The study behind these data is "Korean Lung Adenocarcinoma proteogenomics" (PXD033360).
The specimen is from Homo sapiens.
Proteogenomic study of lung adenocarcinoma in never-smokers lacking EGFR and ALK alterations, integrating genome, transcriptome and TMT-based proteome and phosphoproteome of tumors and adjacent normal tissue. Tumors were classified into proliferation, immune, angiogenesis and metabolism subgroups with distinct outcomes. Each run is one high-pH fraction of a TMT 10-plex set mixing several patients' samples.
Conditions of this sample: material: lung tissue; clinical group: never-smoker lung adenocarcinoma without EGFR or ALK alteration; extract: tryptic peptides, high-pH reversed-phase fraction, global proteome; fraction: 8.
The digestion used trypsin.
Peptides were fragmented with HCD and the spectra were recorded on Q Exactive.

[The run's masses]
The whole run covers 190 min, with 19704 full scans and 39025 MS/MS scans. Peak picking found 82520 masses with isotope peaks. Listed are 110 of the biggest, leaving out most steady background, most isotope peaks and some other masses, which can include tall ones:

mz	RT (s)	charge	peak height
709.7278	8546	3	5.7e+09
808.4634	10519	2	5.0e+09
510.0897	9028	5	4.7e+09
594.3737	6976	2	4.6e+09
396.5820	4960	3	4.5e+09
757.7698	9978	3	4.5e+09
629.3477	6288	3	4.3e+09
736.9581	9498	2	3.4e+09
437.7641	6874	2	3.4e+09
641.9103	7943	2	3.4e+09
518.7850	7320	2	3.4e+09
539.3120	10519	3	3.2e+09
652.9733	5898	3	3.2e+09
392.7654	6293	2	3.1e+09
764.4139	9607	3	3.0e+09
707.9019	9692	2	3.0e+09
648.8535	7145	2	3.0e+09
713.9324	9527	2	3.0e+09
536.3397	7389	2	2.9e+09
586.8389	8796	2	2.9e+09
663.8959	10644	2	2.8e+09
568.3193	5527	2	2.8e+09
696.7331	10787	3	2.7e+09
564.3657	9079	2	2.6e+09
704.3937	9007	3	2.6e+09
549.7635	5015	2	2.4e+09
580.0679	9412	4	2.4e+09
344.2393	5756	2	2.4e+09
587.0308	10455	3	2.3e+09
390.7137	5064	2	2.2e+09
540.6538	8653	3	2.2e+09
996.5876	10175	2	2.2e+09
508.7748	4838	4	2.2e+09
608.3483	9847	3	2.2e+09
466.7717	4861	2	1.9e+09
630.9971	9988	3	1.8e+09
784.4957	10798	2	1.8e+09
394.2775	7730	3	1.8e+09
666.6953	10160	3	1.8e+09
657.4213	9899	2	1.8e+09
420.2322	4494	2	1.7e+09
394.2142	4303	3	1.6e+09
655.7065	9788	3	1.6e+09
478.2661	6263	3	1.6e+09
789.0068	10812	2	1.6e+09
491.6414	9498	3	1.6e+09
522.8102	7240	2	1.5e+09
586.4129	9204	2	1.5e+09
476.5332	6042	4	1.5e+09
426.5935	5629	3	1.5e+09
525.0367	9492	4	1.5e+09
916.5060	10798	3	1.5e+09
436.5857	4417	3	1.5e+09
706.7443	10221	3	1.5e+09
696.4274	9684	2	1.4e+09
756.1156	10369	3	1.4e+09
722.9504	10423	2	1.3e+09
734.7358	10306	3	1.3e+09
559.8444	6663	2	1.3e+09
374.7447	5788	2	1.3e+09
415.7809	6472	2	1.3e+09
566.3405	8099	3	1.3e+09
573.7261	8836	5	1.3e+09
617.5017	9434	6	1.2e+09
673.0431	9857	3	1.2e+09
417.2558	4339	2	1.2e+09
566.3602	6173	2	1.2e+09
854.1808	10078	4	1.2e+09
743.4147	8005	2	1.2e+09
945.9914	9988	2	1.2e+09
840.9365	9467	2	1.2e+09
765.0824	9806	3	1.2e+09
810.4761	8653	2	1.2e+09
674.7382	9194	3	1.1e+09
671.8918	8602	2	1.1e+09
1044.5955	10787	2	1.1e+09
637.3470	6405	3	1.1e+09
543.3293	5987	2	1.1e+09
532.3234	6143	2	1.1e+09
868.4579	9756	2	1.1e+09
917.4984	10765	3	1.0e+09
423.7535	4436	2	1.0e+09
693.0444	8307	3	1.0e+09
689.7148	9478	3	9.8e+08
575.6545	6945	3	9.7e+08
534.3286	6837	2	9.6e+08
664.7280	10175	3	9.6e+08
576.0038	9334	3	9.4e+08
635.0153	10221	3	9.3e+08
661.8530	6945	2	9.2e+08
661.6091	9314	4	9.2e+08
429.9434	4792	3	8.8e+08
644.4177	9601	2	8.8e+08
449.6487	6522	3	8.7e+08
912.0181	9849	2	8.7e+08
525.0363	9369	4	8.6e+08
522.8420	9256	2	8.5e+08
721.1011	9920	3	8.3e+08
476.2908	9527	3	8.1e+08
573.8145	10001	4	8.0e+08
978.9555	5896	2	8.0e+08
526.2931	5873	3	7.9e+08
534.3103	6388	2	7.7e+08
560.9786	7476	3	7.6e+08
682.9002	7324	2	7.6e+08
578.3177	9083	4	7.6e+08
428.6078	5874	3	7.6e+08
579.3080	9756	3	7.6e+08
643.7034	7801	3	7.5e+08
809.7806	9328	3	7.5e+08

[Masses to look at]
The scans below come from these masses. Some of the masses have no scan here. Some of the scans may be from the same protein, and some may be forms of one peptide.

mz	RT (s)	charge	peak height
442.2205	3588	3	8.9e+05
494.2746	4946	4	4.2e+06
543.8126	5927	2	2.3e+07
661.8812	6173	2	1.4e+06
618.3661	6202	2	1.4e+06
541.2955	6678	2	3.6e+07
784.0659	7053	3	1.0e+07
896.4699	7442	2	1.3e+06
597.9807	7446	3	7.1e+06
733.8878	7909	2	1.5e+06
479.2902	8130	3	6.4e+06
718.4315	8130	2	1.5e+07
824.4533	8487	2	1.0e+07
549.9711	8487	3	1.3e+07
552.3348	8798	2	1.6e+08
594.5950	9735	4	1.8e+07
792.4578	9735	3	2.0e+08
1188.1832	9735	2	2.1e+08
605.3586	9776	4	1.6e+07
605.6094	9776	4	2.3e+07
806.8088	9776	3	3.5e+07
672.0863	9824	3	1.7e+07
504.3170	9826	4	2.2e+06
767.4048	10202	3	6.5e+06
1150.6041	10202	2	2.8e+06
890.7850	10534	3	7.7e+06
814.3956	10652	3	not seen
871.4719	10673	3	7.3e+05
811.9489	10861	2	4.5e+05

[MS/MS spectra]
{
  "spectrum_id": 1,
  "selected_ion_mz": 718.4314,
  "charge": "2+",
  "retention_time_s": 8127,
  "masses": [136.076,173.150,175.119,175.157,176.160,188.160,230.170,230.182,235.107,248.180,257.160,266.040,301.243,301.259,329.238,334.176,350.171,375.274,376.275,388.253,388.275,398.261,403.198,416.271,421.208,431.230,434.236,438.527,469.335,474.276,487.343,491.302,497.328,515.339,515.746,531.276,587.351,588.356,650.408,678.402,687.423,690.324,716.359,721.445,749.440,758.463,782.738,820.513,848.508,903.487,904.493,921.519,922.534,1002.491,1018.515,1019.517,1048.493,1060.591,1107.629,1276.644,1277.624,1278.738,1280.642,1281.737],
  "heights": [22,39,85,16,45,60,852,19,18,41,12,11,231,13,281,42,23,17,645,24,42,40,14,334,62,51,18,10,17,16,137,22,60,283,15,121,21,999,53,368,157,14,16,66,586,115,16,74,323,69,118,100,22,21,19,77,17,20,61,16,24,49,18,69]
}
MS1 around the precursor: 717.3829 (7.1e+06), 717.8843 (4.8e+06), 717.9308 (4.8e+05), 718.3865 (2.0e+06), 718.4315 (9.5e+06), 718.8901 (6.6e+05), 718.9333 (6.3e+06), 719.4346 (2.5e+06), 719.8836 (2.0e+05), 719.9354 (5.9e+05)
Marked peaks: y1 +K(+229.16) 376.275, y2 +D 491.302, y3 +P 588.356, y4 +V 687.423, y5 +A 758.463, y6 +Y 921.519, y8 +SV 1107.629, b1 +(+229.16)-V 329.238, b2 +S 416.271, b3 +V 515.339, b4 +Y 678.402, b5 +A 749.440, b6 +V 848.508, b8 +PD 1060.591, y2-NH3 474.276, y6-NH3 904.493, b2-H2O 398.261, b3-H2O 497.328, a1 301.243, a2 388.275, a3 487.343, a4 650.408, a5 721.445, a6 820.513, int. YA 235.107, int. VYA 334.176, int. SVY 350.171, int. SVYA 421.208, int. YAVP 431.230, Y immonium 136.076, intact tag 230.170
Possible peptides:
- (+229.16)-VSVYAVPDK(+229.16) [secure]

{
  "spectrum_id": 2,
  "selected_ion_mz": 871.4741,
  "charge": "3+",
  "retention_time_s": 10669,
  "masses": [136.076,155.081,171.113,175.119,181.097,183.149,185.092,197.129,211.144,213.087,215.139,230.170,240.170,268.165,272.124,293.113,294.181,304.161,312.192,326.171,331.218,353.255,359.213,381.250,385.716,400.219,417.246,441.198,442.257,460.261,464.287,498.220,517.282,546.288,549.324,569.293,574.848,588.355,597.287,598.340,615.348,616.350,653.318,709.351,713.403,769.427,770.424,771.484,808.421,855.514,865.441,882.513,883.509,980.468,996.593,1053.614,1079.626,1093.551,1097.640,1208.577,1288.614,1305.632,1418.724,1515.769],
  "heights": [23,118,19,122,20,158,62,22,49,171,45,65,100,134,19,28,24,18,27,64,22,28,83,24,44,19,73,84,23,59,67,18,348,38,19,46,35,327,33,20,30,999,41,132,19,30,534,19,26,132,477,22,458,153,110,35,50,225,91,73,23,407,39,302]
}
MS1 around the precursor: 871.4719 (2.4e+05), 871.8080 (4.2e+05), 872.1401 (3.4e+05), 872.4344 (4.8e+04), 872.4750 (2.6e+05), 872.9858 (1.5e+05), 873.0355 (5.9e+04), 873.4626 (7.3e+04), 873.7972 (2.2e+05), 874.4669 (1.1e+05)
Marked peaks: y1 +R 175.119, y2 +E 304.161, y3 +L 417.246, y4 +E 546.288, y5 +Y 709.351, y6 +V 808.421, y7 +G 865.441, y8 +D 980.468, y9 +L 1093.551, y10 +D 1208.577, y11 +P 1305.632, y11²⁺ 653.318, y12 +L 1418.724, y13 +P 1515.769, b1 +(+229.16)-E 359.213, b2 +T 460.261, b3 +G 517.282, b4 +V 616.350, b5 +P 713.403, b6 +G 770.424, b7 +L 883.509, b8 +L 996.593, b9 +T 1097.640, y3-NH3 400.219, y11-NH3 1288.614, b4-H2O 598.340, b9-H2O 1079.626, a1 331.218, a4 588.355, a7 855.514, int. PG 155.081, int. GL 171.113, int. PL-CO 183.149, int. PD-CO 185.092, int. VP 197.129, int. PL 211.144, int. PD 213.087, int. LT 215.139, int. PGL 268.165, int. DGV 272.124, int. YE 293.113, int. LTP-H2O 294.181, int. LTP 312.192, int. LPD 326.171, int. PGLL 381.250, int. PDLD 441.198, int. PDLDG 498.220, int. PDLDGV 597.287, Y immonium 136.076, intact tag 230.170
Possible peptides:
- (+229.16)-ETGVPGLLTPLPDLDGVYELER [secure]

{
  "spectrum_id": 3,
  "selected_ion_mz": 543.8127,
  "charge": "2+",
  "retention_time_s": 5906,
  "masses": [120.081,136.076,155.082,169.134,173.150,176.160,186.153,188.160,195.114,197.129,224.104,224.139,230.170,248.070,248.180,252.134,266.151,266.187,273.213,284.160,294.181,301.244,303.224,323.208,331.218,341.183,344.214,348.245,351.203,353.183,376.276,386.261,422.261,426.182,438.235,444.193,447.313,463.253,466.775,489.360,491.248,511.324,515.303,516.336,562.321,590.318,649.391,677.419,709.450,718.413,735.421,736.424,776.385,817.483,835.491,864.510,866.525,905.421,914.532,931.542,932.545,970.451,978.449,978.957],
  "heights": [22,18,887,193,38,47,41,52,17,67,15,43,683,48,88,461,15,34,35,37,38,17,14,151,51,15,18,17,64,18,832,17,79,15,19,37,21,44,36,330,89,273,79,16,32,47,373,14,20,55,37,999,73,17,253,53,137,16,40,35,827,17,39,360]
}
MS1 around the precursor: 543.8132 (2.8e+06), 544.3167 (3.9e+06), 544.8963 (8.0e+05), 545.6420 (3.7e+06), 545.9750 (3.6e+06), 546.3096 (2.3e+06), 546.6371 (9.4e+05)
Marked peaks: y1 +K(+229.16) 376.276, y2 +I 489.360, y3 +C(+57.02) 649.391, y4 +S 736.424, y5 +V 835.491, y6 +P 932.545, y6²⁺ 466.775, y7²⁺ +P 515.303, b2 +GP 155.082, b3 +P 252.134, b4 +V 351.203, b5 +S 438.235, y4-H2O 718.413, y5-H2O 817.483, y6-H2O 914.532, a3 224.139, a4 323.208, int. PV-CO 169.134, int. PP 195.114, int. PV 197.129, int. SC(+57.02) 248.070, int. PVS-H2O 266.151, int. PVS 284.160, int. PPV 294.181, int. PVSC(+57.02) 444.193, intact tag 230.170
Possible peptides:
- GPPVSC(+57.02)IK(+229.16) [secure]

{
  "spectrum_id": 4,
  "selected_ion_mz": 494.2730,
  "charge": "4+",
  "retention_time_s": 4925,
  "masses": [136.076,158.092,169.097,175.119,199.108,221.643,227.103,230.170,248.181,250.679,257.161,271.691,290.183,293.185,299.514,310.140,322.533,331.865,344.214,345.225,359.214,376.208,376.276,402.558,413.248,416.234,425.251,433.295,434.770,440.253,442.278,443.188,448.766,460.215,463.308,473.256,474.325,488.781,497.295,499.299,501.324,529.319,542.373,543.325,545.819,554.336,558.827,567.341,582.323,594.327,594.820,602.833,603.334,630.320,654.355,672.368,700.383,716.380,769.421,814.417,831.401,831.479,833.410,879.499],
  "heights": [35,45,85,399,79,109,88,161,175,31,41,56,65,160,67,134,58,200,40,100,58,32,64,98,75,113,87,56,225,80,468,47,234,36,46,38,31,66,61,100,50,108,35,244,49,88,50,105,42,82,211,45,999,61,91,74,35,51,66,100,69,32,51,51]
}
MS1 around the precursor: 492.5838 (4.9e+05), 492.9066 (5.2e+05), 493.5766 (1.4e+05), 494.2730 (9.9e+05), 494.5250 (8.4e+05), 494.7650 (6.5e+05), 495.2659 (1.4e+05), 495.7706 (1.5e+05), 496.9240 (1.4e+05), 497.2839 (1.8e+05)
Marked peaks: y1 +R 175.119, y3 +AV 345.225, y4 +P 442.278, y4²⁺ 221.643, y5 +T 543.325, y6 +E 672.368, y7 +P 769.421, b2 +(+229.16)-RR 542.373, b2²⁺ 271.691, b5²⁺ +EPG 413.248, b6²⁺ +A 448.766, b6³⁺ 299.514, b7²⁺ +P 497.295, b7³⁺ 331.865, b8²⁺ +P 545.819, b9²⁺ +D 603.334, b9³⁺ 402.558, b11²⁺ +PE 716.380, y1-NH3 158.092, y2-NH3 257.161, y4-NH3 425.251, y6-H2O 654.355, y7-H2O²⁺ 376.208, b6-NH3 879.499, b6-NH3²⁺ 440.253, b7-NH3²⁺ 488.781, b9-H2O²⁺ 594.327, b9-NH3²⁺ 594.820, int. AP 169.097, int. TP 199.108, int. EP 227.103, int. PPD 310.140, intact tag 230.170
Possible peptides:
- (+229.16)-RREPGAPPDPETPAVR [secure]

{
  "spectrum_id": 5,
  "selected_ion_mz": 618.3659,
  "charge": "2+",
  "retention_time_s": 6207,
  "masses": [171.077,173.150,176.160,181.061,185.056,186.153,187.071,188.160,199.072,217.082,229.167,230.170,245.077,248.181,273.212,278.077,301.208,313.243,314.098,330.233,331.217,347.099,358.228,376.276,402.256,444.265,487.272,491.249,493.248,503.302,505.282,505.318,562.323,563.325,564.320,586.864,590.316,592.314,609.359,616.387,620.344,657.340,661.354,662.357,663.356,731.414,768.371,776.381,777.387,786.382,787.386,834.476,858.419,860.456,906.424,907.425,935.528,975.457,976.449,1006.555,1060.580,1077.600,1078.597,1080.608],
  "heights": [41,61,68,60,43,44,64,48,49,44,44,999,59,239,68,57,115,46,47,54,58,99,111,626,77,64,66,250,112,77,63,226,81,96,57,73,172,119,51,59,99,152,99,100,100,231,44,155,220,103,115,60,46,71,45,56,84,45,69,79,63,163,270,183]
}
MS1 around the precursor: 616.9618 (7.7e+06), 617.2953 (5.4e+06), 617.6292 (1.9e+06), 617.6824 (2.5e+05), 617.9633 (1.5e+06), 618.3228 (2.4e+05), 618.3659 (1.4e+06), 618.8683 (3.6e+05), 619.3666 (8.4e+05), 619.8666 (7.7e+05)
Marked peaks: y1 +K(+229.16) 376.276, y2 +E 505.318, y3 +D 620.344, y5 +LT 834.476, y6 +T 935.528, b1 +(+229.16)-A 301.208, b2 +T 402.256, b4 +LT 616.387, b5 +D 731.414, b6 +E 860.456, a1 273.212, prec-H2O²⁺ 609.359, intact tag 230.170
Possible peptides:
- (+229.16)-ATLTDEK(+229.16) [probable]

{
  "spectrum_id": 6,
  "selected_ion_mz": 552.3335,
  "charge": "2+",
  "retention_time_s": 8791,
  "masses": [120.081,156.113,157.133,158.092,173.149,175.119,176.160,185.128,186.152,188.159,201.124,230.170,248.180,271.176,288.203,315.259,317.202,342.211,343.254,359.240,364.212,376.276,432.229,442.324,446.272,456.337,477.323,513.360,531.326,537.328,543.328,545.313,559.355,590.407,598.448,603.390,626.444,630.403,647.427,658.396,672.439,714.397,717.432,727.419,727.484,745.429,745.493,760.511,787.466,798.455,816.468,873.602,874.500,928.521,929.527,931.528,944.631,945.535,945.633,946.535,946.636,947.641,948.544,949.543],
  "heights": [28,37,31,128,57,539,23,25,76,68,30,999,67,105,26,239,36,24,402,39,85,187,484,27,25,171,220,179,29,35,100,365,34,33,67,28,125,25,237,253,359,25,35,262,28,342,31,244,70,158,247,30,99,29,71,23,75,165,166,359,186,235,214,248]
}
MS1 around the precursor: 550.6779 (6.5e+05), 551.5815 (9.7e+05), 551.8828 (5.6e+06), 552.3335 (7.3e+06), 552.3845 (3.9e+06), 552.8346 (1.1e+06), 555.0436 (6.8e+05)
Marked peaks: y1 +R 175.119, y2 +I 288.203, y3 +A 359.240, y4 +S 446.272, y5 +L 559.355, y6 +L 672.439, y7 +D 787.466, b1 +(+229.16)-S 317.202, b2 +D 432.229, b3 +L 545.313, b4 +L 658.396, b5 +S 745.429, b6 +A 816.468, y1-NH3 158.092, y2-NH3 271.176, y3-NH3 342.211, b5-H2O 727.419, b6-H2O 798.455, a4 630.403, a5 717.432, prec-H2O²⁺ 543.328, intact tag 230.170
Possible peptides:
- (+229.16)-SDLLSAIR [secure]

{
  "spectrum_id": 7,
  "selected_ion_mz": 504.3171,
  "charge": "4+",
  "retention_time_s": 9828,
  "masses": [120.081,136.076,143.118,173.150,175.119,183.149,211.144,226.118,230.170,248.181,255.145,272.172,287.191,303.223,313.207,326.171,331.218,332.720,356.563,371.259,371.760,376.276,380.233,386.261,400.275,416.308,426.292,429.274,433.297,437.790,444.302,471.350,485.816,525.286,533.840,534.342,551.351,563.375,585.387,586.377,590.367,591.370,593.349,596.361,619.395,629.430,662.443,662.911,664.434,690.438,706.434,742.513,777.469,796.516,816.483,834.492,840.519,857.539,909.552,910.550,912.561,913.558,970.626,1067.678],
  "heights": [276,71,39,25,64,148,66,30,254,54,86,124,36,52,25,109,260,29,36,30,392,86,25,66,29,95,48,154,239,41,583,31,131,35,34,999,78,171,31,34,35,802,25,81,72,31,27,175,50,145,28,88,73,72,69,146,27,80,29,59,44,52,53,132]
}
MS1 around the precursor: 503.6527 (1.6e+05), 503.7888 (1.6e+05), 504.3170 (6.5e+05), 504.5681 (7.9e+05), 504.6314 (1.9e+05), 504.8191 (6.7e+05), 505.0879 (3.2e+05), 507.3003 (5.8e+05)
Marked peaks: y1 +R 175.119, y2 +P 272.172, y3 +K(+229.16) 629.430, y4 +I 742.513, y4²⁺ 371.760, y5 +D 857.539, y5²⁺ 429.274, y6 +L 970.626, y6²⁺ 485.816, y7 +P 1067.678, y7²⁺ 534.342, y7³⁺ 356.563, y9²⁺ +GL 619.395, y10²⁺ +S 662.911, b1 +(+229.16)-T 331.218, b2 +L 444.302, b3 +F 591.370, b4 +V 690.438, b5 +S 777.469, b6 +G 834.492, y2-NH3 255.145, y5-NH3 840.519, b2-H2O 426.292, b6-H2O 816.483, a1 303.223, a2 416.308, a3 563.375, a4 662.443, int. LP-CO 183.149, int. LP 211.144, int. PLD 326.171, int. IK(+229.16) 471.350, int. DIK(+229.16) 586.377, int. PLDIK(+229.16) 796.516, F immonium 120.081, intact tag 230.170
Possible peptides:
- (+229.16)-TLFVSGLPLDIK(+229.16)PR [secure]

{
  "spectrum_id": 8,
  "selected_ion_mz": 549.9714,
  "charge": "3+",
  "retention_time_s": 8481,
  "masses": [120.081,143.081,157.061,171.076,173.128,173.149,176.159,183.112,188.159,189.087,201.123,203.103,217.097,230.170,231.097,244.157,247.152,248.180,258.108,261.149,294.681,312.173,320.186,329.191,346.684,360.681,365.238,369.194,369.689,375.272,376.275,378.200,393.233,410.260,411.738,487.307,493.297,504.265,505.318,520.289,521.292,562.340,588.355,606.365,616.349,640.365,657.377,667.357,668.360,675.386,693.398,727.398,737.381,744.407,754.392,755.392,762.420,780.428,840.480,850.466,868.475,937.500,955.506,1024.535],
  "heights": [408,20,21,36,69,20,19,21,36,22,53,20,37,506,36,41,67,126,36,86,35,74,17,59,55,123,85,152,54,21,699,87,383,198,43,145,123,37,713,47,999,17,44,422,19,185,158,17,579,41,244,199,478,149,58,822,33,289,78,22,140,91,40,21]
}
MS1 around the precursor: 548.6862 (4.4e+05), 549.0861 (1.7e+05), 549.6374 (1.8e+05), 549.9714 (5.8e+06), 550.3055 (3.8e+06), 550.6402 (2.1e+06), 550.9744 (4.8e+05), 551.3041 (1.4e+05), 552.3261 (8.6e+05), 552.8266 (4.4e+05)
Marked peaks: y1 +K(+229.16) 376.275, y2 +E 505.318, y3 +T 606.365, y4 +S 693.398, y5 +S 780.428, b1 +(+229.16)-Y 393.233, b2 +Q 521.292, b3 +F 668.360, b4 +S 755.392, b5 +L 868.475, b6 +S 955.506, y2-H2O 487.307, y2-H2O²⁺ 244.157, y3-H2O 588.355, y3-H2O²⁺ 294.681, y4-H2O 675.386, y5-H2O 762.420, b2-NH3 504.265, b4-H2O 737.381, b5-H2O 850.466, b6-H2O 937.500, b7-H2O 1024.535, a1 365.238, a2 493.297, a3 640.365, a4 727.398, a5 840.480, int. ST-H2O 171.076, int. SL-CO 173.128, int. SL-H2O 183.112, int. ST 189.087, int. SL 201.123, int. TE-CO 203.103, int. TE 231.097, F immonium 120.081, intact tag 230.170
Possible peptides:
- (+229.16)-YQFSLSSTEK(+229.16) [secure]

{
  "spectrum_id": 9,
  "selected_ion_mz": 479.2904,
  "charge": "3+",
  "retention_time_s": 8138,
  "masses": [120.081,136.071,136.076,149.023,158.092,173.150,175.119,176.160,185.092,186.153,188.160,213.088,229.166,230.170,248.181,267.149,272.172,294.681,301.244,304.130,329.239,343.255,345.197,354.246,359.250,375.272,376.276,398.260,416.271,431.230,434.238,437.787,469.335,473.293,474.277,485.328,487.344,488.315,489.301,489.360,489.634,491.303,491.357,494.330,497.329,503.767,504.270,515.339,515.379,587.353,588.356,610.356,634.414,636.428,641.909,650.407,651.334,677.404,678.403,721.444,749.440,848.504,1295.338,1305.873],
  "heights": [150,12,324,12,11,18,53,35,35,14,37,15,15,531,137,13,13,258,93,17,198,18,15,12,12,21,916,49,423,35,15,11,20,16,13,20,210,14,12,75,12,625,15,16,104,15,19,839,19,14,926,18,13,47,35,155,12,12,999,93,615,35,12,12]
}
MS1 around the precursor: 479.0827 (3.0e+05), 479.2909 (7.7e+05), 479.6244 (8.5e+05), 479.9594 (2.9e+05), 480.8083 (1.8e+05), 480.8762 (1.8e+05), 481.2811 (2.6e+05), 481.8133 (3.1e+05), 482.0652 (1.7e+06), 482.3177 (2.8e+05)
Same neutral mass as scan 1, in a different charge state and at about the same time. Recurring here: scan 1's b2, b3, b4, b5, b6, y1, y2 and y3.
Marked peaks: y1 +K(+229.16) 376.276, y2 +D 491.303, y3 +P 588.356, y3²⁺ 294.681, b1 +(+229.16)-V 329.239, b2 +S 416.271, b3 +V 515.339, b4 +Y 678.403, b5 +A 749.440, b6 +V 848.504, y1-NH3 359.250, y2-H2O 473.293, y2-NH3 474.277, b2-H2O 398.260, b3-H2O 497.329, a1 301.244, a3 487.344, a4 650.407, a5 721.444, int. PD-CO 185.092, int. PD 213.088, int. YAVP 431.230, Y immonium 136.076, intact tag 230.170
Possible peptides:
- (+229.16)-VSVYAVPDK(+229.16) [secure]

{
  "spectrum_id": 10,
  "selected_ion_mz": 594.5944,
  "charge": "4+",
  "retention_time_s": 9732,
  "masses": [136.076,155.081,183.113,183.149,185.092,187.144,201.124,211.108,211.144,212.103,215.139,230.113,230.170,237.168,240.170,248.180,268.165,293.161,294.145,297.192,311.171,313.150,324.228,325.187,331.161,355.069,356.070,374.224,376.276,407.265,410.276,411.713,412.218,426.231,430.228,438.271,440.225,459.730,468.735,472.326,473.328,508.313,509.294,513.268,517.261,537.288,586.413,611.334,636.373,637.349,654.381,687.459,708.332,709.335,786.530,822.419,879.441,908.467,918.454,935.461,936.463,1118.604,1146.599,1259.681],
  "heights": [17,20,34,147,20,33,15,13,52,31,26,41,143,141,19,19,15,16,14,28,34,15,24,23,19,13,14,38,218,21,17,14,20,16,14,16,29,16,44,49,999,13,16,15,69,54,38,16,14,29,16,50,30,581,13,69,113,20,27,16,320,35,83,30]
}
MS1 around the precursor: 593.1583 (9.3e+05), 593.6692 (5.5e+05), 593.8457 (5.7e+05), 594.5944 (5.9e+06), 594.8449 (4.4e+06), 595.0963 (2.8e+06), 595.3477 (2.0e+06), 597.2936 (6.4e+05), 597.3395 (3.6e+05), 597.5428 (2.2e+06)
Marked peaks: y1 +K(+229.16) 376.276, y2 +P 473.328, y2²⁺ 237.168, y3 +I 586.413, y4 +T 687.459, y5 +V 786.530, b2 +(+229.16)-GS 374.224, b3 +Y 537.288, b5 +GD 709.335, b6 +L 822.419, b7 +G 879.441, b8 +G 936.463, b10 +PI 1146.599, b11 +I 1259.681, b8-H2O 918.454, a3 509.294, a8 908.467, a10 1118.604, int. GP 155.081, int. VT-H2O 183.113, int. PI-CO 183.149, int. IT-CO 187.144, int. VT 201.124, int. PI 211.144, int. GGP 212.103, int. IT 215.139, int. TQ 230.113, int. GPI 268.165, int. TTQ-H2O 313.150, int. PII 324.228, int. LGGP 325.187, int. TTQ 331.161, int. TTQV 430.228, int. PIITTQ 654.381, Y immonium 136.076, intact tag 230.170
Possible peptides:
- (+229.16)-GSYGDLGGPIITTQVTIPK(+229.16) [secure]

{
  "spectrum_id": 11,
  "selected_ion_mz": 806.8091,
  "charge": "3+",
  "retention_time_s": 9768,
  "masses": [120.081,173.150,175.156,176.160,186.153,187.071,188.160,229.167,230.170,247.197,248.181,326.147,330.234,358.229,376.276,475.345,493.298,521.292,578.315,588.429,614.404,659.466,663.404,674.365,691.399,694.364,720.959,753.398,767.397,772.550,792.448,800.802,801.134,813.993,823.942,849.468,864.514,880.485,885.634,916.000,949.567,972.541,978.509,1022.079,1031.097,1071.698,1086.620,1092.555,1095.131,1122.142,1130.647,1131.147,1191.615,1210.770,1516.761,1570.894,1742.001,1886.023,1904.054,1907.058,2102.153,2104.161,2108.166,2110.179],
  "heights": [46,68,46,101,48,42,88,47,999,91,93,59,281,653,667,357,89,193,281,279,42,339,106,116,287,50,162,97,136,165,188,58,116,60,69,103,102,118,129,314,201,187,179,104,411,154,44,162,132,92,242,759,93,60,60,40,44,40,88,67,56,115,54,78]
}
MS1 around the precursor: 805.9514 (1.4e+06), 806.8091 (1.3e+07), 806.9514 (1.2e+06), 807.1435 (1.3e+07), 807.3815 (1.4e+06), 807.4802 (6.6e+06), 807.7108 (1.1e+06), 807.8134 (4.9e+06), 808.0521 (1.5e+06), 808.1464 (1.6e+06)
Marked peaks: y1 +K(+229.16) 376.276, y2 +V 475.345, y3 +L 588.429, y4 +A 659.466, y4²⁺ 330.234, y5 +L 772.550, y6 +L 885.634, y8 +GE 1071.698, y9²⁺ +R 614.404, y11²⁺ +NV 720.959, y13²⁺ +GE 813.993, y14²⁺ +T 864.514, y16²⁺ +GI 949.567, y17²⁺ +Y 1031.097, b1 +(+229.16)-Q 358.229, b2 +Y 521.292, b3 +G 578.315, b4 +I 691.399, b5 +T 792.448, b6 +G 849.468, b7 +E 978.509, b8 +N 1092.555, b9 +V 1191.615, b10²⁺ +R 674.365, b12²⁺ +GE 767.397, b13²⁺ +L 823.942, b14²⁺ +L 880.485, b15²⁺ +A 916.000, b16²⁺ +L 972.541, b17²⁺ +V 1022.079, y9-NH3 1210.770, b11-NH3²⁺ 694.364, b12-NH3 1516.761, a2 493.298, a4 663.404, prec-H2O³⁺ 800.802, prec-NH3³⁺ 801.134, int. GE 187.071, intact tag 230.170
Possible peptides:
- (+229.16)-QYGITGENVRGELLALVK(+229.16) [secure]

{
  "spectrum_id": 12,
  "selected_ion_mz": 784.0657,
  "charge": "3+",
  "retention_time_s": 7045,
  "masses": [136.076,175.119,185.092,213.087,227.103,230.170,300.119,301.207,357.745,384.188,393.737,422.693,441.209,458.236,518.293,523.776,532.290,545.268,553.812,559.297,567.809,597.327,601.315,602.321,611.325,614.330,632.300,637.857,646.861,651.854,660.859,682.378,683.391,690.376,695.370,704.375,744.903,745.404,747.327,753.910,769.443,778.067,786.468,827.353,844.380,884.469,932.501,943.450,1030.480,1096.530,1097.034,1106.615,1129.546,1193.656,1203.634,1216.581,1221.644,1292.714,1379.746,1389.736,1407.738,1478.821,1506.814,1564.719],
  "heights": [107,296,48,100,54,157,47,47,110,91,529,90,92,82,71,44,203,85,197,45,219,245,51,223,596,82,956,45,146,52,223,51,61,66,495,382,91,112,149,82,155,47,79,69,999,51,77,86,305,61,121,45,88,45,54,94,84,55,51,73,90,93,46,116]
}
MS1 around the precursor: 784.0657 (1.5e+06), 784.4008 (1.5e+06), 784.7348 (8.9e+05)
Marked peaks: y1 +R 175.119, y4 +GPE 458.236, y5 +S 545.268, y6 +S 632.300, y7 +D 747.327, y8 +P 844.380, y8²⁺ 422.693, y9 +V 943.450, y10 +S 1030.480, y11 +V 1129.546, y12 +S 1216.581, y15 +YNA 1564.719, b1 +(+229.16)-A 301.207, b5 786.468, b5²⁺ 393.737, b7²⁺ +YN 532.290, b8²⁺ +A 567.809, b9 +S 1221.644, b9²⁺ 611.325, b10²⁺ +V 660.859, b11 +S 1407.738, b11²⁺ 704.375, b12 +V 1506.814, b12²⁺ 753.910, y3-NH3 384.188, y4-NH3 441.209, y8-NH3 827.353, b5-NH3 769.443, b6-NH3 932.501, b7-NH3²⁺ 523.776, b8-NH3²⁺ 559.297, b9-H2O 1203.634, b9-H2O²⁺ 602.321, b10-H2O²⁺ 651.854, b11-H2O 1389.736, b11-H2O²⁺ 695.370, b12-H2O²⁺ 744.903, b12-NH3²⁺ 745.404, a9 1193.656, a11 1379.746, a12 1478.821, prec-H2O³⁺ 778.067, int. PD-CO 185.092, int. PD 213.087, int. PE 227.103, int. PDS 300.119, Y immonium 136.076, intact tag 230.170
Possible peptides:
- (+229.16)-ALRTDYNASVSVPDSSGPER [secure]

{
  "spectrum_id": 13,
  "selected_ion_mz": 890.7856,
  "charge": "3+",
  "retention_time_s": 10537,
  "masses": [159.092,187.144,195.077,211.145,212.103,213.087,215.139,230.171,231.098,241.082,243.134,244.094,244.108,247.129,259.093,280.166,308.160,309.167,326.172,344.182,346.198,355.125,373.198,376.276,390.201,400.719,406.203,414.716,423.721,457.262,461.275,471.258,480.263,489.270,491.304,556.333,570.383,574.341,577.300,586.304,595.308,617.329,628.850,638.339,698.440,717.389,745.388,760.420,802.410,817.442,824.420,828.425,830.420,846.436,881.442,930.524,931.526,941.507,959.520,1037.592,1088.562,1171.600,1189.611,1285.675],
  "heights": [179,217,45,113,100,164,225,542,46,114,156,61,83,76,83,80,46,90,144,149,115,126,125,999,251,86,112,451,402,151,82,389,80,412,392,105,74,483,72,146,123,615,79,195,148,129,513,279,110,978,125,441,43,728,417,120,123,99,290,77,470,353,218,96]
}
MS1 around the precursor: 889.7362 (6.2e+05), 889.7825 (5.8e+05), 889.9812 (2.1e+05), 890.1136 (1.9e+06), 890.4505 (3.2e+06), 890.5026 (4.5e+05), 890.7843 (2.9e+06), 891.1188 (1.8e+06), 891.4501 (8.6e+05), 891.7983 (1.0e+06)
Marked peaks: y1 +K(+229.16) 376.276, y2 +D 491.304, y3 +M(+15.99) 638.339, y4 +W 824.420, y5 +G 881.442, b1 +(+229.16)-C(+57.02) 390.201, b2 +V 489.270, b3 +Q 617.329, b4 +Q 745.388, b5 +T 846.436, b6 +I 959.520, b7 +E 1088.562, b8 +T 1189.611, y3-CH4SO 574.341, y4-CH4SO 760.420, y5-CH4SO 817.442, y6-CH4SO 930.524, b2-H2O 471.258, b5-H2O 828.425, b6-H2O 941.507, b8-H2O 1171.600, b9-NH3 1285.675, a2 461.275, a4 717.389, a6 931.526, int. TI-CO 187.144, int. ET-H2O 213.087, int. TI 215.139, int. ET 231.098, int. EE-H2O 241.082, int. IE 243.134, int. EN 244.094, int. GW 244.108, int. EE 259.093, int. TIE-H2O 326.172, int. TIE 344.182, W immonium 159.092, intact tag 230.171
Possible peptides:
- (+229.16)-C(+57.02)VQQTIETIEENIGWM(+15.99)DK(+229.16) at M+2 [secure]

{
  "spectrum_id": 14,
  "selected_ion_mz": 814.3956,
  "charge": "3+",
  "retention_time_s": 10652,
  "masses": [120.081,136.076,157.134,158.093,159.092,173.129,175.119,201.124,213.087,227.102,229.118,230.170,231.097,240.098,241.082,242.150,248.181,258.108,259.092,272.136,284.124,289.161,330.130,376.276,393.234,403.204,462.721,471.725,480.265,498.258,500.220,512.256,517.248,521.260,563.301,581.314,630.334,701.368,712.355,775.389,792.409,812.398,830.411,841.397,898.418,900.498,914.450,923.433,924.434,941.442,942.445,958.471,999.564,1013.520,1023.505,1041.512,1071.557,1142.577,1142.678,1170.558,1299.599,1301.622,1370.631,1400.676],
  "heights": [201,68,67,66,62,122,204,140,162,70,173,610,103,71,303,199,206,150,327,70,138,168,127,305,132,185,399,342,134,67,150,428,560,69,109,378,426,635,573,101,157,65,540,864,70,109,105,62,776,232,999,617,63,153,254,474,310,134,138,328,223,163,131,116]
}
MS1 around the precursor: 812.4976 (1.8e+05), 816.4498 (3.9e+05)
Marked peaks: y1 +R 175.119, y2 +N 289.161, y3 +N 403.204, y4 +N 517.248, y5 +I 630.334, y6 +A 701.368, y7 +E 830.411, y8 +Q 958.471, y9 +L 1071.557, y12 +EEA 1400.676, b1 +(+229.16)-Y 393.234, b2 +S 480.265, b3 +T 581.314, b4 +M 712.355, b5 +E 841.397, b6 +T 942.445, b7 +V 1041.512, b8 +E 1170.558, b9 +E 1299.599, b10 +A 1370.631, y1-NH3 158.093, y2-NH3 272.136, y4-NH3 500.220, y7-H2O 812.398, y8-NH3 941.442, b3-H2O 563.301, b6-H2O 924.434, b7-H2O 1023.505, a6 914.450, a7 1013.520, int. TV-CO 173.129, int. TV 201.124, int. ET-H2O 213.087, int. VE 229.118, int. ET 231.097, int. QE-H2O 240.098, int. EE-H2O 241.082, int. LQ 242.150, int. QE 258.108, int. EE 259.092, int. EEA 330.130, Y immonium 136.076, intact tag 230.170
Possible peptides:
- (+229.16)-YSTMETVEEALQEAINNNR [secure]

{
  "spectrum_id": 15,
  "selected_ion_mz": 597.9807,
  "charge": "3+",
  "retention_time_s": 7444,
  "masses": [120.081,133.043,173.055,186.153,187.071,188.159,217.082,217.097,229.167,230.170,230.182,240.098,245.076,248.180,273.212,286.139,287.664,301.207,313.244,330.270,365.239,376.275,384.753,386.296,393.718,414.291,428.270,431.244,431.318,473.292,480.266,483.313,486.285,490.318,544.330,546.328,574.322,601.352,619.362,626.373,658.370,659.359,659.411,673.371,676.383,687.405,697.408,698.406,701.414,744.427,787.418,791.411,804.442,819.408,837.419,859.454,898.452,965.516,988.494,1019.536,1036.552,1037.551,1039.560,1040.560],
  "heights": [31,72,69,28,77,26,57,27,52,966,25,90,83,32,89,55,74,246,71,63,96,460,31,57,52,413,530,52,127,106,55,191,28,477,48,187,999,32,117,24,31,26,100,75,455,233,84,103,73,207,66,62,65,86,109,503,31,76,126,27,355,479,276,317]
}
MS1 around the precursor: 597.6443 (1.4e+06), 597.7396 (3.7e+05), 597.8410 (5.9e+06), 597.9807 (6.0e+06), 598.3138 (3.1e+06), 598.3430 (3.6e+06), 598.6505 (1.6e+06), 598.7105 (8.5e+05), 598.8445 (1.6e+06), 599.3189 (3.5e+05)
Marked peaks: y1 +K(+229.16) 376.275, y2 +N 490.318, y3 +E 619.362, y4 +G 676.383, y5 +Q 804.442, b1 +(+229.16)-A 301.207, b2 +L 414.291, b3 +C(+57.02) 574.322, b4 +I 687.405, b5 +G 744.427, b6 +D 859.454, b7 +E 988.494, y2-NH3 473.292, y3-H2O 601.352, y4-H2O 658.370, y4-NH3 659.359, y5-NH3 787.418, y5-H2O²⁺ 393.718, a1 273.212, a2 386.296, a3 546.328, a4 659.411, int. GD 173.055, int. GE 187.071, int. DE-CO 217.082, int. DE 245.076, int. IGD 286.139, C(cam) immonium 133.043, intact tag 230.170
Possible peptides:
- (+229.16)-ALC(+57.02)IGDEQGENK(+229.16) [secure]

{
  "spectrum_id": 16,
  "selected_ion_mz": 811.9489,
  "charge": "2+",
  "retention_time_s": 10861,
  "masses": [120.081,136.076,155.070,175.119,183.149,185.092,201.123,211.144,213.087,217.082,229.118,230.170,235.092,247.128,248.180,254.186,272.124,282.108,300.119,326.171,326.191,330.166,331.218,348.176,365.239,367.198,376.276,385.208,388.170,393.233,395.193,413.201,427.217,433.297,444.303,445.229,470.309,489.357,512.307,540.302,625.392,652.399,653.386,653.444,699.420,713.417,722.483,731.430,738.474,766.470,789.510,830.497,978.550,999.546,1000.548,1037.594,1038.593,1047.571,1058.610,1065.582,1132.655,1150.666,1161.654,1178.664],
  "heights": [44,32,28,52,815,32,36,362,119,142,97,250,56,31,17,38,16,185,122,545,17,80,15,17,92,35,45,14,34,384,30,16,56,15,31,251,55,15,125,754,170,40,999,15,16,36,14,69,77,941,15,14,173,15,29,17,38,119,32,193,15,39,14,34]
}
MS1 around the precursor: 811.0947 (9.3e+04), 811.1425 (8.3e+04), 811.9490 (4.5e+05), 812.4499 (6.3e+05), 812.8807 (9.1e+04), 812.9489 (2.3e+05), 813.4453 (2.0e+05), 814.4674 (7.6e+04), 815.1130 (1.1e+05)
Marked peaks: y2 +DT 235.092, y3 +L 348.176, y4 +P 445.229, b1 +(+229.16)-Y 393.233, b2 +F 540.302, b3 +I 653.386, b4 +L 766.470, b6 +PD 978.550, b7 +S 1065.582, b8 +L 1178.664, y2-H2O 217.082, y3-H2O 330.166, y4-H2O 427.217, b7-H2O 1047.571, a1 365.239, a2 512.307, a3 625.392, a4 738.474, a7 1037.594, a8 1150.666, int. LP-CO 183.149, int. PD-CO 185.092, int. SL 201.123, int. LP 211.144, int. PD 213.087, int. LD 229.118, int. PDS-H2O 282.108, int. PDS 300.119, int. LPD 326.171, int. LPDS 413.201, F immonium 120.081, Y immonium 136.076, intact tag 230.170
Possible peptides:
- (+229.16)-YFILPDSLPLDT [secure]

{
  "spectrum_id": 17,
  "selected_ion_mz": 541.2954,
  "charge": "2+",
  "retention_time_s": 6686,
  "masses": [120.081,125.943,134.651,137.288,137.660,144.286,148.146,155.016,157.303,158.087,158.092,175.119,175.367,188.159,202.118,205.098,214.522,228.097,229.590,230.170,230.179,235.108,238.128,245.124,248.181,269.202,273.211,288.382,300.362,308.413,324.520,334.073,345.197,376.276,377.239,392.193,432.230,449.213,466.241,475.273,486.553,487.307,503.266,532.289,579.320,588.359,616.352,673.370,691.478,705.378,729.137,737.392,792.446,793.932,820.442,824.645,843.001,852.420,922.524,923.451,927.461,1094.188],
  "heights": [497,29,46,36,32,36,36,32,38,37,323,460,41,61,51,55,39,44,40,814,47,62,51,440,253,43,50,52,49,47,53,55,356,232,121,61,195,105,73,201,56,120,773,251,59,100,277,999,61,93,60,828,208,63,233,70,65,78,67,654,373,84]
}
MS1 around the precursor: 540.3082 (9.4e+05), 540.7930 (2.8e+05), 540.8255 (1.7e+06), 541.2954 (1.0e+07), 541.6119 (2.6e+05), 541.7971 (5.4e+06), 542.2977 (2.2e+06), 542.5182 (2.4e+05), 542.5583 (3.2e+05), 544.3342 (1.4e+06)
Marked peaks: y1 +R 175.119, y4 +GFS 466.241, y5 +I 579.320, y7 +SA 737.392, b1 +(+229.16)-D 345.197, b2 +S 432.230, b3 +A 503.266, b4 +I 616.352, b5 +G 673.370, b6 +F 820.442, y1-NH3 158.092, y2-NH3 245.124, y3-NH3 392.193, y4-NH3 449.213, a3 475.273, a4 588.359, a6 792.446, prec-H2O²⁺ 532.289, int. GF 205.098, int. FS 235.108, F immonium 120.081, intact tag 230.170
Possible peptides:
- (+229.16)-DSAIGFSR [secure]

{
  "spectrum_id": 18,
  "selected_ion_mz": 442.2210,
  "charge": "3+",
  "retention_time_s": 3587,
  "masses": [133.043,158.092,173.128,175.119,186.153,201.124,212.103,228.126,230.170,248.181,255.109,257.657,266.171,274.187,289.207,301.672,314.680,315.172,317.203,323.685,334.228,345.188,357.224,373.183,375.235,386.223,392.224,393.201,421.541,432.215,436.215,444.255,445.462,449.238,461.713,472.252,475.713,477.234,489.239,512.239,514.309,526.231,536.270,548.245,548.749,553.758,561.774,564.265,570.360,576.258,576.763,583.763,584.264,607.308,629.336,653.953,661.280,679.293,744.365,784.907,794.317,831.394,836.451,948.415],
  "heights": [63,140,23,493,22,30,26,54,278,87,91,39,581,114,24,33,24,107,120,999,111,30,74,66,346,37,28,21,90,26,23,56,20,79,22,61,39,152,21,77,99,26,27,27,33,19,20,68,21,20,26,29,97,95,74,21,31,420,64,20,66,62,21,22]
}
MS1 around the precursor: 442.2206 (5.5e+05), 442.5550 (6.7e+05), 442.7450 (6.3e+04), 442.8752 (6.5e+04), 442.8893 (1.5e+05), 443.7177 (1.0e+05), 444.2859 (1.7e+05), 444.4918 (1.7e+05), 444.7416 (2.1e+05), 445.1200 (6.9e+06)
Marked peaks: y1 +R 175.119, y2 +V 274.187, y3 +T 375.235, y4²⁺ +R 266.171, y5²⁺ +D 323.685, b1 +(+229.16)-S 317.203, b2 +C(+57.02) 477.234, b3 +S 564.265, b4 +D 679.293, b5 +D 794.317, b6²⁺ +R 475.713, y1-NH3 158.092, y3-H2O 357.224, y4-NH3 514.309, y4-NH3²⁺ 257.657, y5-NH3 629.336, y5-H2O²⁺ 314.680, y5-NH3²⁺ 315.172, y6-NH3 744.365, y7-NH3 831.394, b4-H2O 661.280, a1 289.207, a2 449.238, a3 536.270, prec-H2O³⁺ 436.215, int. TV-CO 173.128, int. TV 201.124, int. DRT 373.183, int. DRTV 472.252, C(cam) immonium 133.043, intact tag 230.170
Possible peptides:
- (+229.16)-SC(+57.02)SDDRTVR [secure]

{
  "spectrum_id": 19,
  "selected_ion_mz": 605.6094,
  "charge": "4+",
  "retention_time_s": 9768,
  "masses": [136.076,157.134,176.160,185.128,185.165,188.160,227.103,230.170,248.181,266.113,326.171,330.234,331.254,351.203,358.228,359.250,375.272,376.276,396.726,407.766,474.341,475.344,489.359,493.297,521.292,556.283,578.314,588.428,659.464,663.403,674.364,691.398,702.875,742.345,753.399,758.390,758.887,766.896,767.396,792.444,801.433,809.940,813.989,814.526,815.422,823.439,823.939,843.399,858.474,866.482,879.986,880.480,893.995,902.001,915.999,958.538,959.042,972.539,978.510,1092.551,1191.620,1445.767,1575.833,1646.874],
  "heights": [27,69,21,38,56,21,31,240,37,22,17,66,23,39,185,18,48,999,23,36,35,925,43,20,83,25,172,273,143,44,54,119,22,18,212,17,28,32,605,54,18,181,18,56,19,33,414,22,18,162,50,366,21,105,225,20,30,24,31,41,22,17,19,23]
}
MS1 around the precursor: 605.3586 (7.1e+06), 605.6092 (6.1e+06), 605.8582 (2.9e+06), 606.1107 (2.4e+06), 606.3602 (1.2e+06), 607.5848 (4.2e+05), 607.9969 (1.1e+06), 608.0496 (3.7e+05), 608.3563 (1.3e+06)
Marked peaks: y1 +K(+229.16) 376.276, y2 +V 475.344, y3 +L 588.428, y4 +A 659.464, y4²⁺ 330.234, y13²⁺ 813.989, b1 +(+229.16)-Q 358.228, b2 +Y 521.292, b3 +G 578.314, b4 +I 691.398, b5 +T 792.444, b7 +GE 978.510, b8 +N 1092.551, b9 +V 1191.620, b10²⁺ +R 674.364, b11²⁺ +G 702.875, b12²⁺ +E 767.396, b13 +L 1646.874, b13²⁺ 823.939, b14²⁺ +L 880.480, b15²⁺ +A 915.999, b16²⁺ +L 972.539, y1-NH3 359.250, b12-H2O²⁺ 758.390, b12-NH3²⁺ 758.887, b13-NH3²⁺ 815.422, a2 493.297, a4 663.403, int. LA-CO 157.134, int. LA 185.128, Y immonium 136.076, intact tag 230.170
Possible peptides:
- (+229.16)-QYGITGENVRGELLALVK(+229.16) at M+1 [secure]

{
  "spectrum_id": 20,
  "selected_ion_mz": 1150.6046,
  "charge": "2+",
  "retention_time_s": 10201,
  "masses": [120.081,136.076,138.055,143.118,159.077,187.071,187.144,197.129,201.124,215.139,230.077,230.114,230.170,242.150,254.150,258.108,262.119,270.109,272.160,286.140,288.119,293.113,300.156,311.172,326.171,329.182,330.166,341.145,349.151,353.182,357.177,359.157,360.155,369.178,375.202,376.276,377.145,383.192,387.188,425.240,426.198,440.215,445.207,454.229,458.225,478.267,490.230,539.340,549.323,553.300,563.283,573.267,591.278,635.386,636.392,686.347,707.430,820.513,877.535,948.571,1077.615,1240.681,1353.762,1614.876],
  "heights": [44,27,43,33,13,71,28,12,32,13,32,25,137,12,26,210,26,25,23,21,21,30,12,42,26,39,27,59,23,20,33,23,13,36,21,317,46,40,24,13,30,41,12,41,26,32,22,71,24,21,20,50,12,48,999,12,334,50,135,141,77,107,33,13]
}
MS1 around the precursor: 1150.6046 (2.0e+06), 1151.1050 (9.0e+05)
Marked peaks: y1 +K(+229.16) 376.276, y2 +Y 539.340, y3 +P 636.392, y4 +A 707.430, y5 +L 820.513, y6 +G 877.535, y7 +A 948.571, y8 +E 1077.615, y9 +Y 1240.681, y10 +I 1353.762, y13 +GGF 1614.876, b2 +AD 187.071, b3 +A 258.108, b4 +V 357.177, b5 +T 458.225, b5-H2O 440.215, b6-H2O 553.300, a2 159.077, a3 230.114, a4 329.182, int. TL-CO 187.144, int. TL-H2O 197.129, int. VT 201.124, int. TL 215.139, int. DGG 230.077, int. AGL 242.150, int. AVT-H2O 254.150, int. GGF 262.119, int. AVT 272.160, int. DAV 286.140, int. YE 293.113, int. TLD 330.166, int. GGFI 375.202, int. DGGF 377.145, int. DAVT 387.188, F immonium 120.081, Y immonium 136.076, intact tag 230.170
Possible peptides:
- ADAVTLDGGFIYEAGLAPYK(+229.16) [secure]

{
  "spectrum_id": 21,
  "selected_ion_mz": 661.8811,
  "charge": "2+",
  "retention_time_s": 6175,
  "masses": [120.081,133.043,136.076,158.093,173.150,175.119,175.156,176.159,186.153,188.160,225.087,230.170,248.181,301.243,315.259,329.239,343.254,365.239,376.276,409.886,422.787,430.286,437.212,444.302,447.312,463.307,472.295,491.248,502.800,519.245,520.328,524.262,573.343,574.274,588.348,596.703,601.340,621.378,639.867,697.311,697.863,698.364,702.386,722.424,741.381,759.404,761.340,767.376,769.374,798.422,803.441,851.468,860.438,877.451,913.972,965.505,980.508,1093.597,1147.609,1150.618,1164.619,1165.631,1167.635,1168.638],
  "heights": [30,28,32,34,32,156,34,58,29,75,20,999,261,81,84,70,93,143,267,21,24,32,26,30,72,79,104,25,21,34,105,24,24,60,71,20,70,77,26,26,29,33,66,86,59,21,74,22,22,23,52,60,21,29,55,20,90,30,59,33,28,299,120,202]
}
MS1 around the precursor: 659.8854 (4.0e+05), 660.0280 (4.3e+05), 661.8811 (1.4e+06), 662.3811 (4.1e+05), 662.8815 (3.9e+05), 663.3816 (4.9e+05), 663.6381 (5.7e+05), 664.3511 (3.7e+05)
Marked peaks: y1 +K(+229.16) 376.276, y2 +S 463.307, y3 +G 520.328, y4 +T 621.378, y5 +T 722.424, y6 +E 851.468, y7 +E 980.508, b1 +(+229.16)-L 343.254, b2 +E 472.295, b3 +E 601.340, b4 +T 702.386, b5 +T 803.441, a1 315.259, a2 444.302, a3 573.343, intact tag 230.170
Possible peptides:
- (+229.16)-LEETTGSK(+229.16) [secure]

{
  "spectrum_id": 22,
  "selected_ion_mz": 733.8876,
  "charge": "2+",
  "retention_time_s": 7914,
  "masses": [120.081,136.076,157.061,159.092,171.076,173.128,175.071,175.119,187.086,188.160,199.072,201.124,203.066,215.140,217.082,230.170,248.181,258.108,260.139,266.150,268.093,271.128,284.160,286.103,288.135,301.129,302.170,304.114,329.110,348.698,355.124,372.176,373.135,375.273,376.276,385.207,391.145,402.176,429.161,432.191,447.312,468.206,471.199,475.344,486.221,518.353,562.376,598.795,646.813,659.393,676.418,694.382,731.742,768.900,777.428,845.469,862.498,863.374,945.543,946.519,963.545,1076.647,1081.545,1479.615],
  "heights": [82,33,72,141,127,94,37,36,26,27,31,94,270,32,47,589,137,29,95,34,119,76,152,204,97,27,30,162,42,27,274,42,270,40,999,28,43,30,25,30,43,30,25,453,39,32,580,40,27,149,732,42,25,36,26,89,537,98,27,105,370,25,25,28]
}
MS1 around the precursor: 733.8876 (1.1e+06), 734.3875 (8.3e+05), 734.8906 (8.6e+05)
Marked peaks: y1 +K(+229.16) 376.276, y2 +V 475.344, y3 +S 562.376, y4 +N 676.418, y5 +W 862.498, y6 +T 963.545, b2 +SD 203.066, b3 +T 304.114, b4 +S 391.145, y4-NH3 659.393, y5-NH3 845.469, y6-H2O 945.543, y6-NH3 946.519, b3-H2O 286.103, b4-H2O 373.135, b5-H2O 486.221, a2 175.071, int. SL-CO 173.128, int. DT-H2O 199.072, int. SL 201.124, int. LT 215.140, int. DT 217.082, int. TW-CO 260.139, int. TSL-H2O 284.160, int. TW 288.135, int. WN 301.129, int. TSL 302.170, int. TWN 402.176, W immonium 159.092, intact tag 230.170
Possible peptides:
- SDTSLTWNSVK(+229.16) [secure]

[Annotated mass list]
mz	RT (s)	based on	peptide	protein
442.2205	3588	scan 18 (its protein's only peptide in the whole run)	(+229.16)-SC(+57.02)SDDRTVR	CIAO1 (rests on one peptide)
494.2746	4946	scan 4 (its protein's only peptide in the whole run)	(+229.16)-RREPGAPPDPETPAVR	ARHGEF10 (rests on one peptide)
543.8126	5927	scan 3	GPPVSC(+57.02)IK(+229.16)	LTF
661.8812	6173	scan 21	(+229.16)-LEETTGSK(+229.16)	DPH2
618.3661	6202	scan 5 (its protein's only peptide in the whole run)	(+229.16)-ATLTDEK(+229.16)	BTBD9 (rests on one peptide)
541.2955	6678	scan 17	(+229.16)-DSAIGFSR	LTF
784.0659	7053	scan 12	(+229.16)-ALRTDYNASVSVPDSSGPER	HNRNPK
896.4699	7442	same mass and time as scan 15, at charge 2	(+229.16)-ALC(+57.02)IGDEQGENK(+229.16)	LTF
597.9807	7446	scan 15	(+229.16)-ALC(+57.02)IGDEQGENK(+229.16)	LTF
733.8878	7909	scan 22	SDTSLTWNSVK(+229.16)	LTF
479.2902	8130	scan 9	(+229.16)-VSVYAVPDK(+229.16)	ERAP1
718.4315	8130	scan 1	(+229.16)-VSVYAVPDK(+229.16)	ERAP1
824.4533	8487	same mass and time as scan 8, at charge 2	(+229.16)-YQFSLSSTEK(+229.16)	ERAP1
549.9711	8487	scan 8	(+229.16)-YQFSLSSTEK(+229.16)	ERAP1
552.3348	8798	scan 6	(+229.16)-SDLLSAIR	WASF2
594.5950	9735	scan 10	(+229.16)-GSYGDLGGPIITTQVTIPK(+229.16)	HNRNPK
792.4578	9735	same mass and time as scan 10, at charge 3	(+229.16)-GSYGDLGGPIITTQVTIPK(+229.16)	HNRNPK
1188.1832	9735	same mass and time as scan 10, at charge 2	(+229.16)-GSYGDLGGPIITTQVTIPK(+229.16)	HNRNPK
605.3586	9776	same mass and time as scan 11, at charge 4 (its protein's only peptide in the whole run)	(+229.16)-QYGITGENVRGELLALVK(+229.16)	CDK5RAP3 (rests on one peptide)
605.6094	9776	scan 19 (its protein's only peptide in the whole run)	(+229.16)-QYGITGENVRGELLALVK(+229.16) at M+1	CDK5RAP3 (rests on one peptide)
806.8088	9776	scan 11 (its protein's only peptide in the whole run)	(+229.16)-QYGITGENVRGELLALVK(+229.16)	CDK5RAP3 (rests on one peptide)
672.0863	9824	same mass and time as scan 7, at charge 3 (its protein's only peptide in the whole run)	(+229.16)-TLFVSGLPLDIK(+229.16)PR	RBPMS (rests on one peptide)
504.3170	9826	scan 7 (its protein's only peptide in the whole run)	(+229.16)-TLFVSGLPLDIK(+229.16)PR	RBPMS (rests on one peptide)
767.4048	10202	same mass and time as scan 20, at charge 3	ADAVTLDGGFIYEAGLAPYK(+229.16)	LTF
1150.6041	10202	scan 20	ADAVTLDGGFIYEAGLAPYK(+229.16)	LTF
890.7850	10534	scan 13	(+229.16)-C(+57.02)VQQTIETIEENIGWM(+15.99)DK(+229.16) at M+2	ERAP1
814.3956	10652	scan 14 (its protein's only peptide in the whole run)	(+229.16)-YSTMETVEEALQEAINNNR	HERC5 (rests on one peptide)
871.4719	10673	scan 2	(+229.16)-ETGVPGLLTPLPDLDGVYELER	DPH2
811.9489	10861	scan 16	(+229.16)-YFILPDSLPLDT	SNRPD1

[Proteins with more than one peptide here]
- Scans 1, 8, 9 and 13: 3 peptides of Endoplasmic reticulum aminopeptidase 1 (ERAP1, Q9NZ08). These scans cover residues 267-275, 789-798 and 907-924 of its 941 residues.
- Scans 2 and 21: 2 peptides of 2-(3-amino-3-carboxypropyl)histidine synthase subunit 2 (DPH2, Q9BQC3). These scans cover residues 16-37 and 69-76 of its 489 residues.
- Scans 3, 15, 17, 20 and 22: 5 peptides of Lactotransferrin (LTF, P02788). These scans cover residues 50-57, 73-92, 321-328, 463-473 and 524-535 of its 710 residues.
- Scans 10 and 12: 2 peptides of Heterogeneous nuclear ribonucleoprotein K (HNRNPK, P61978). These scans cover residues 67-86 and 378-396 of its 463 residues.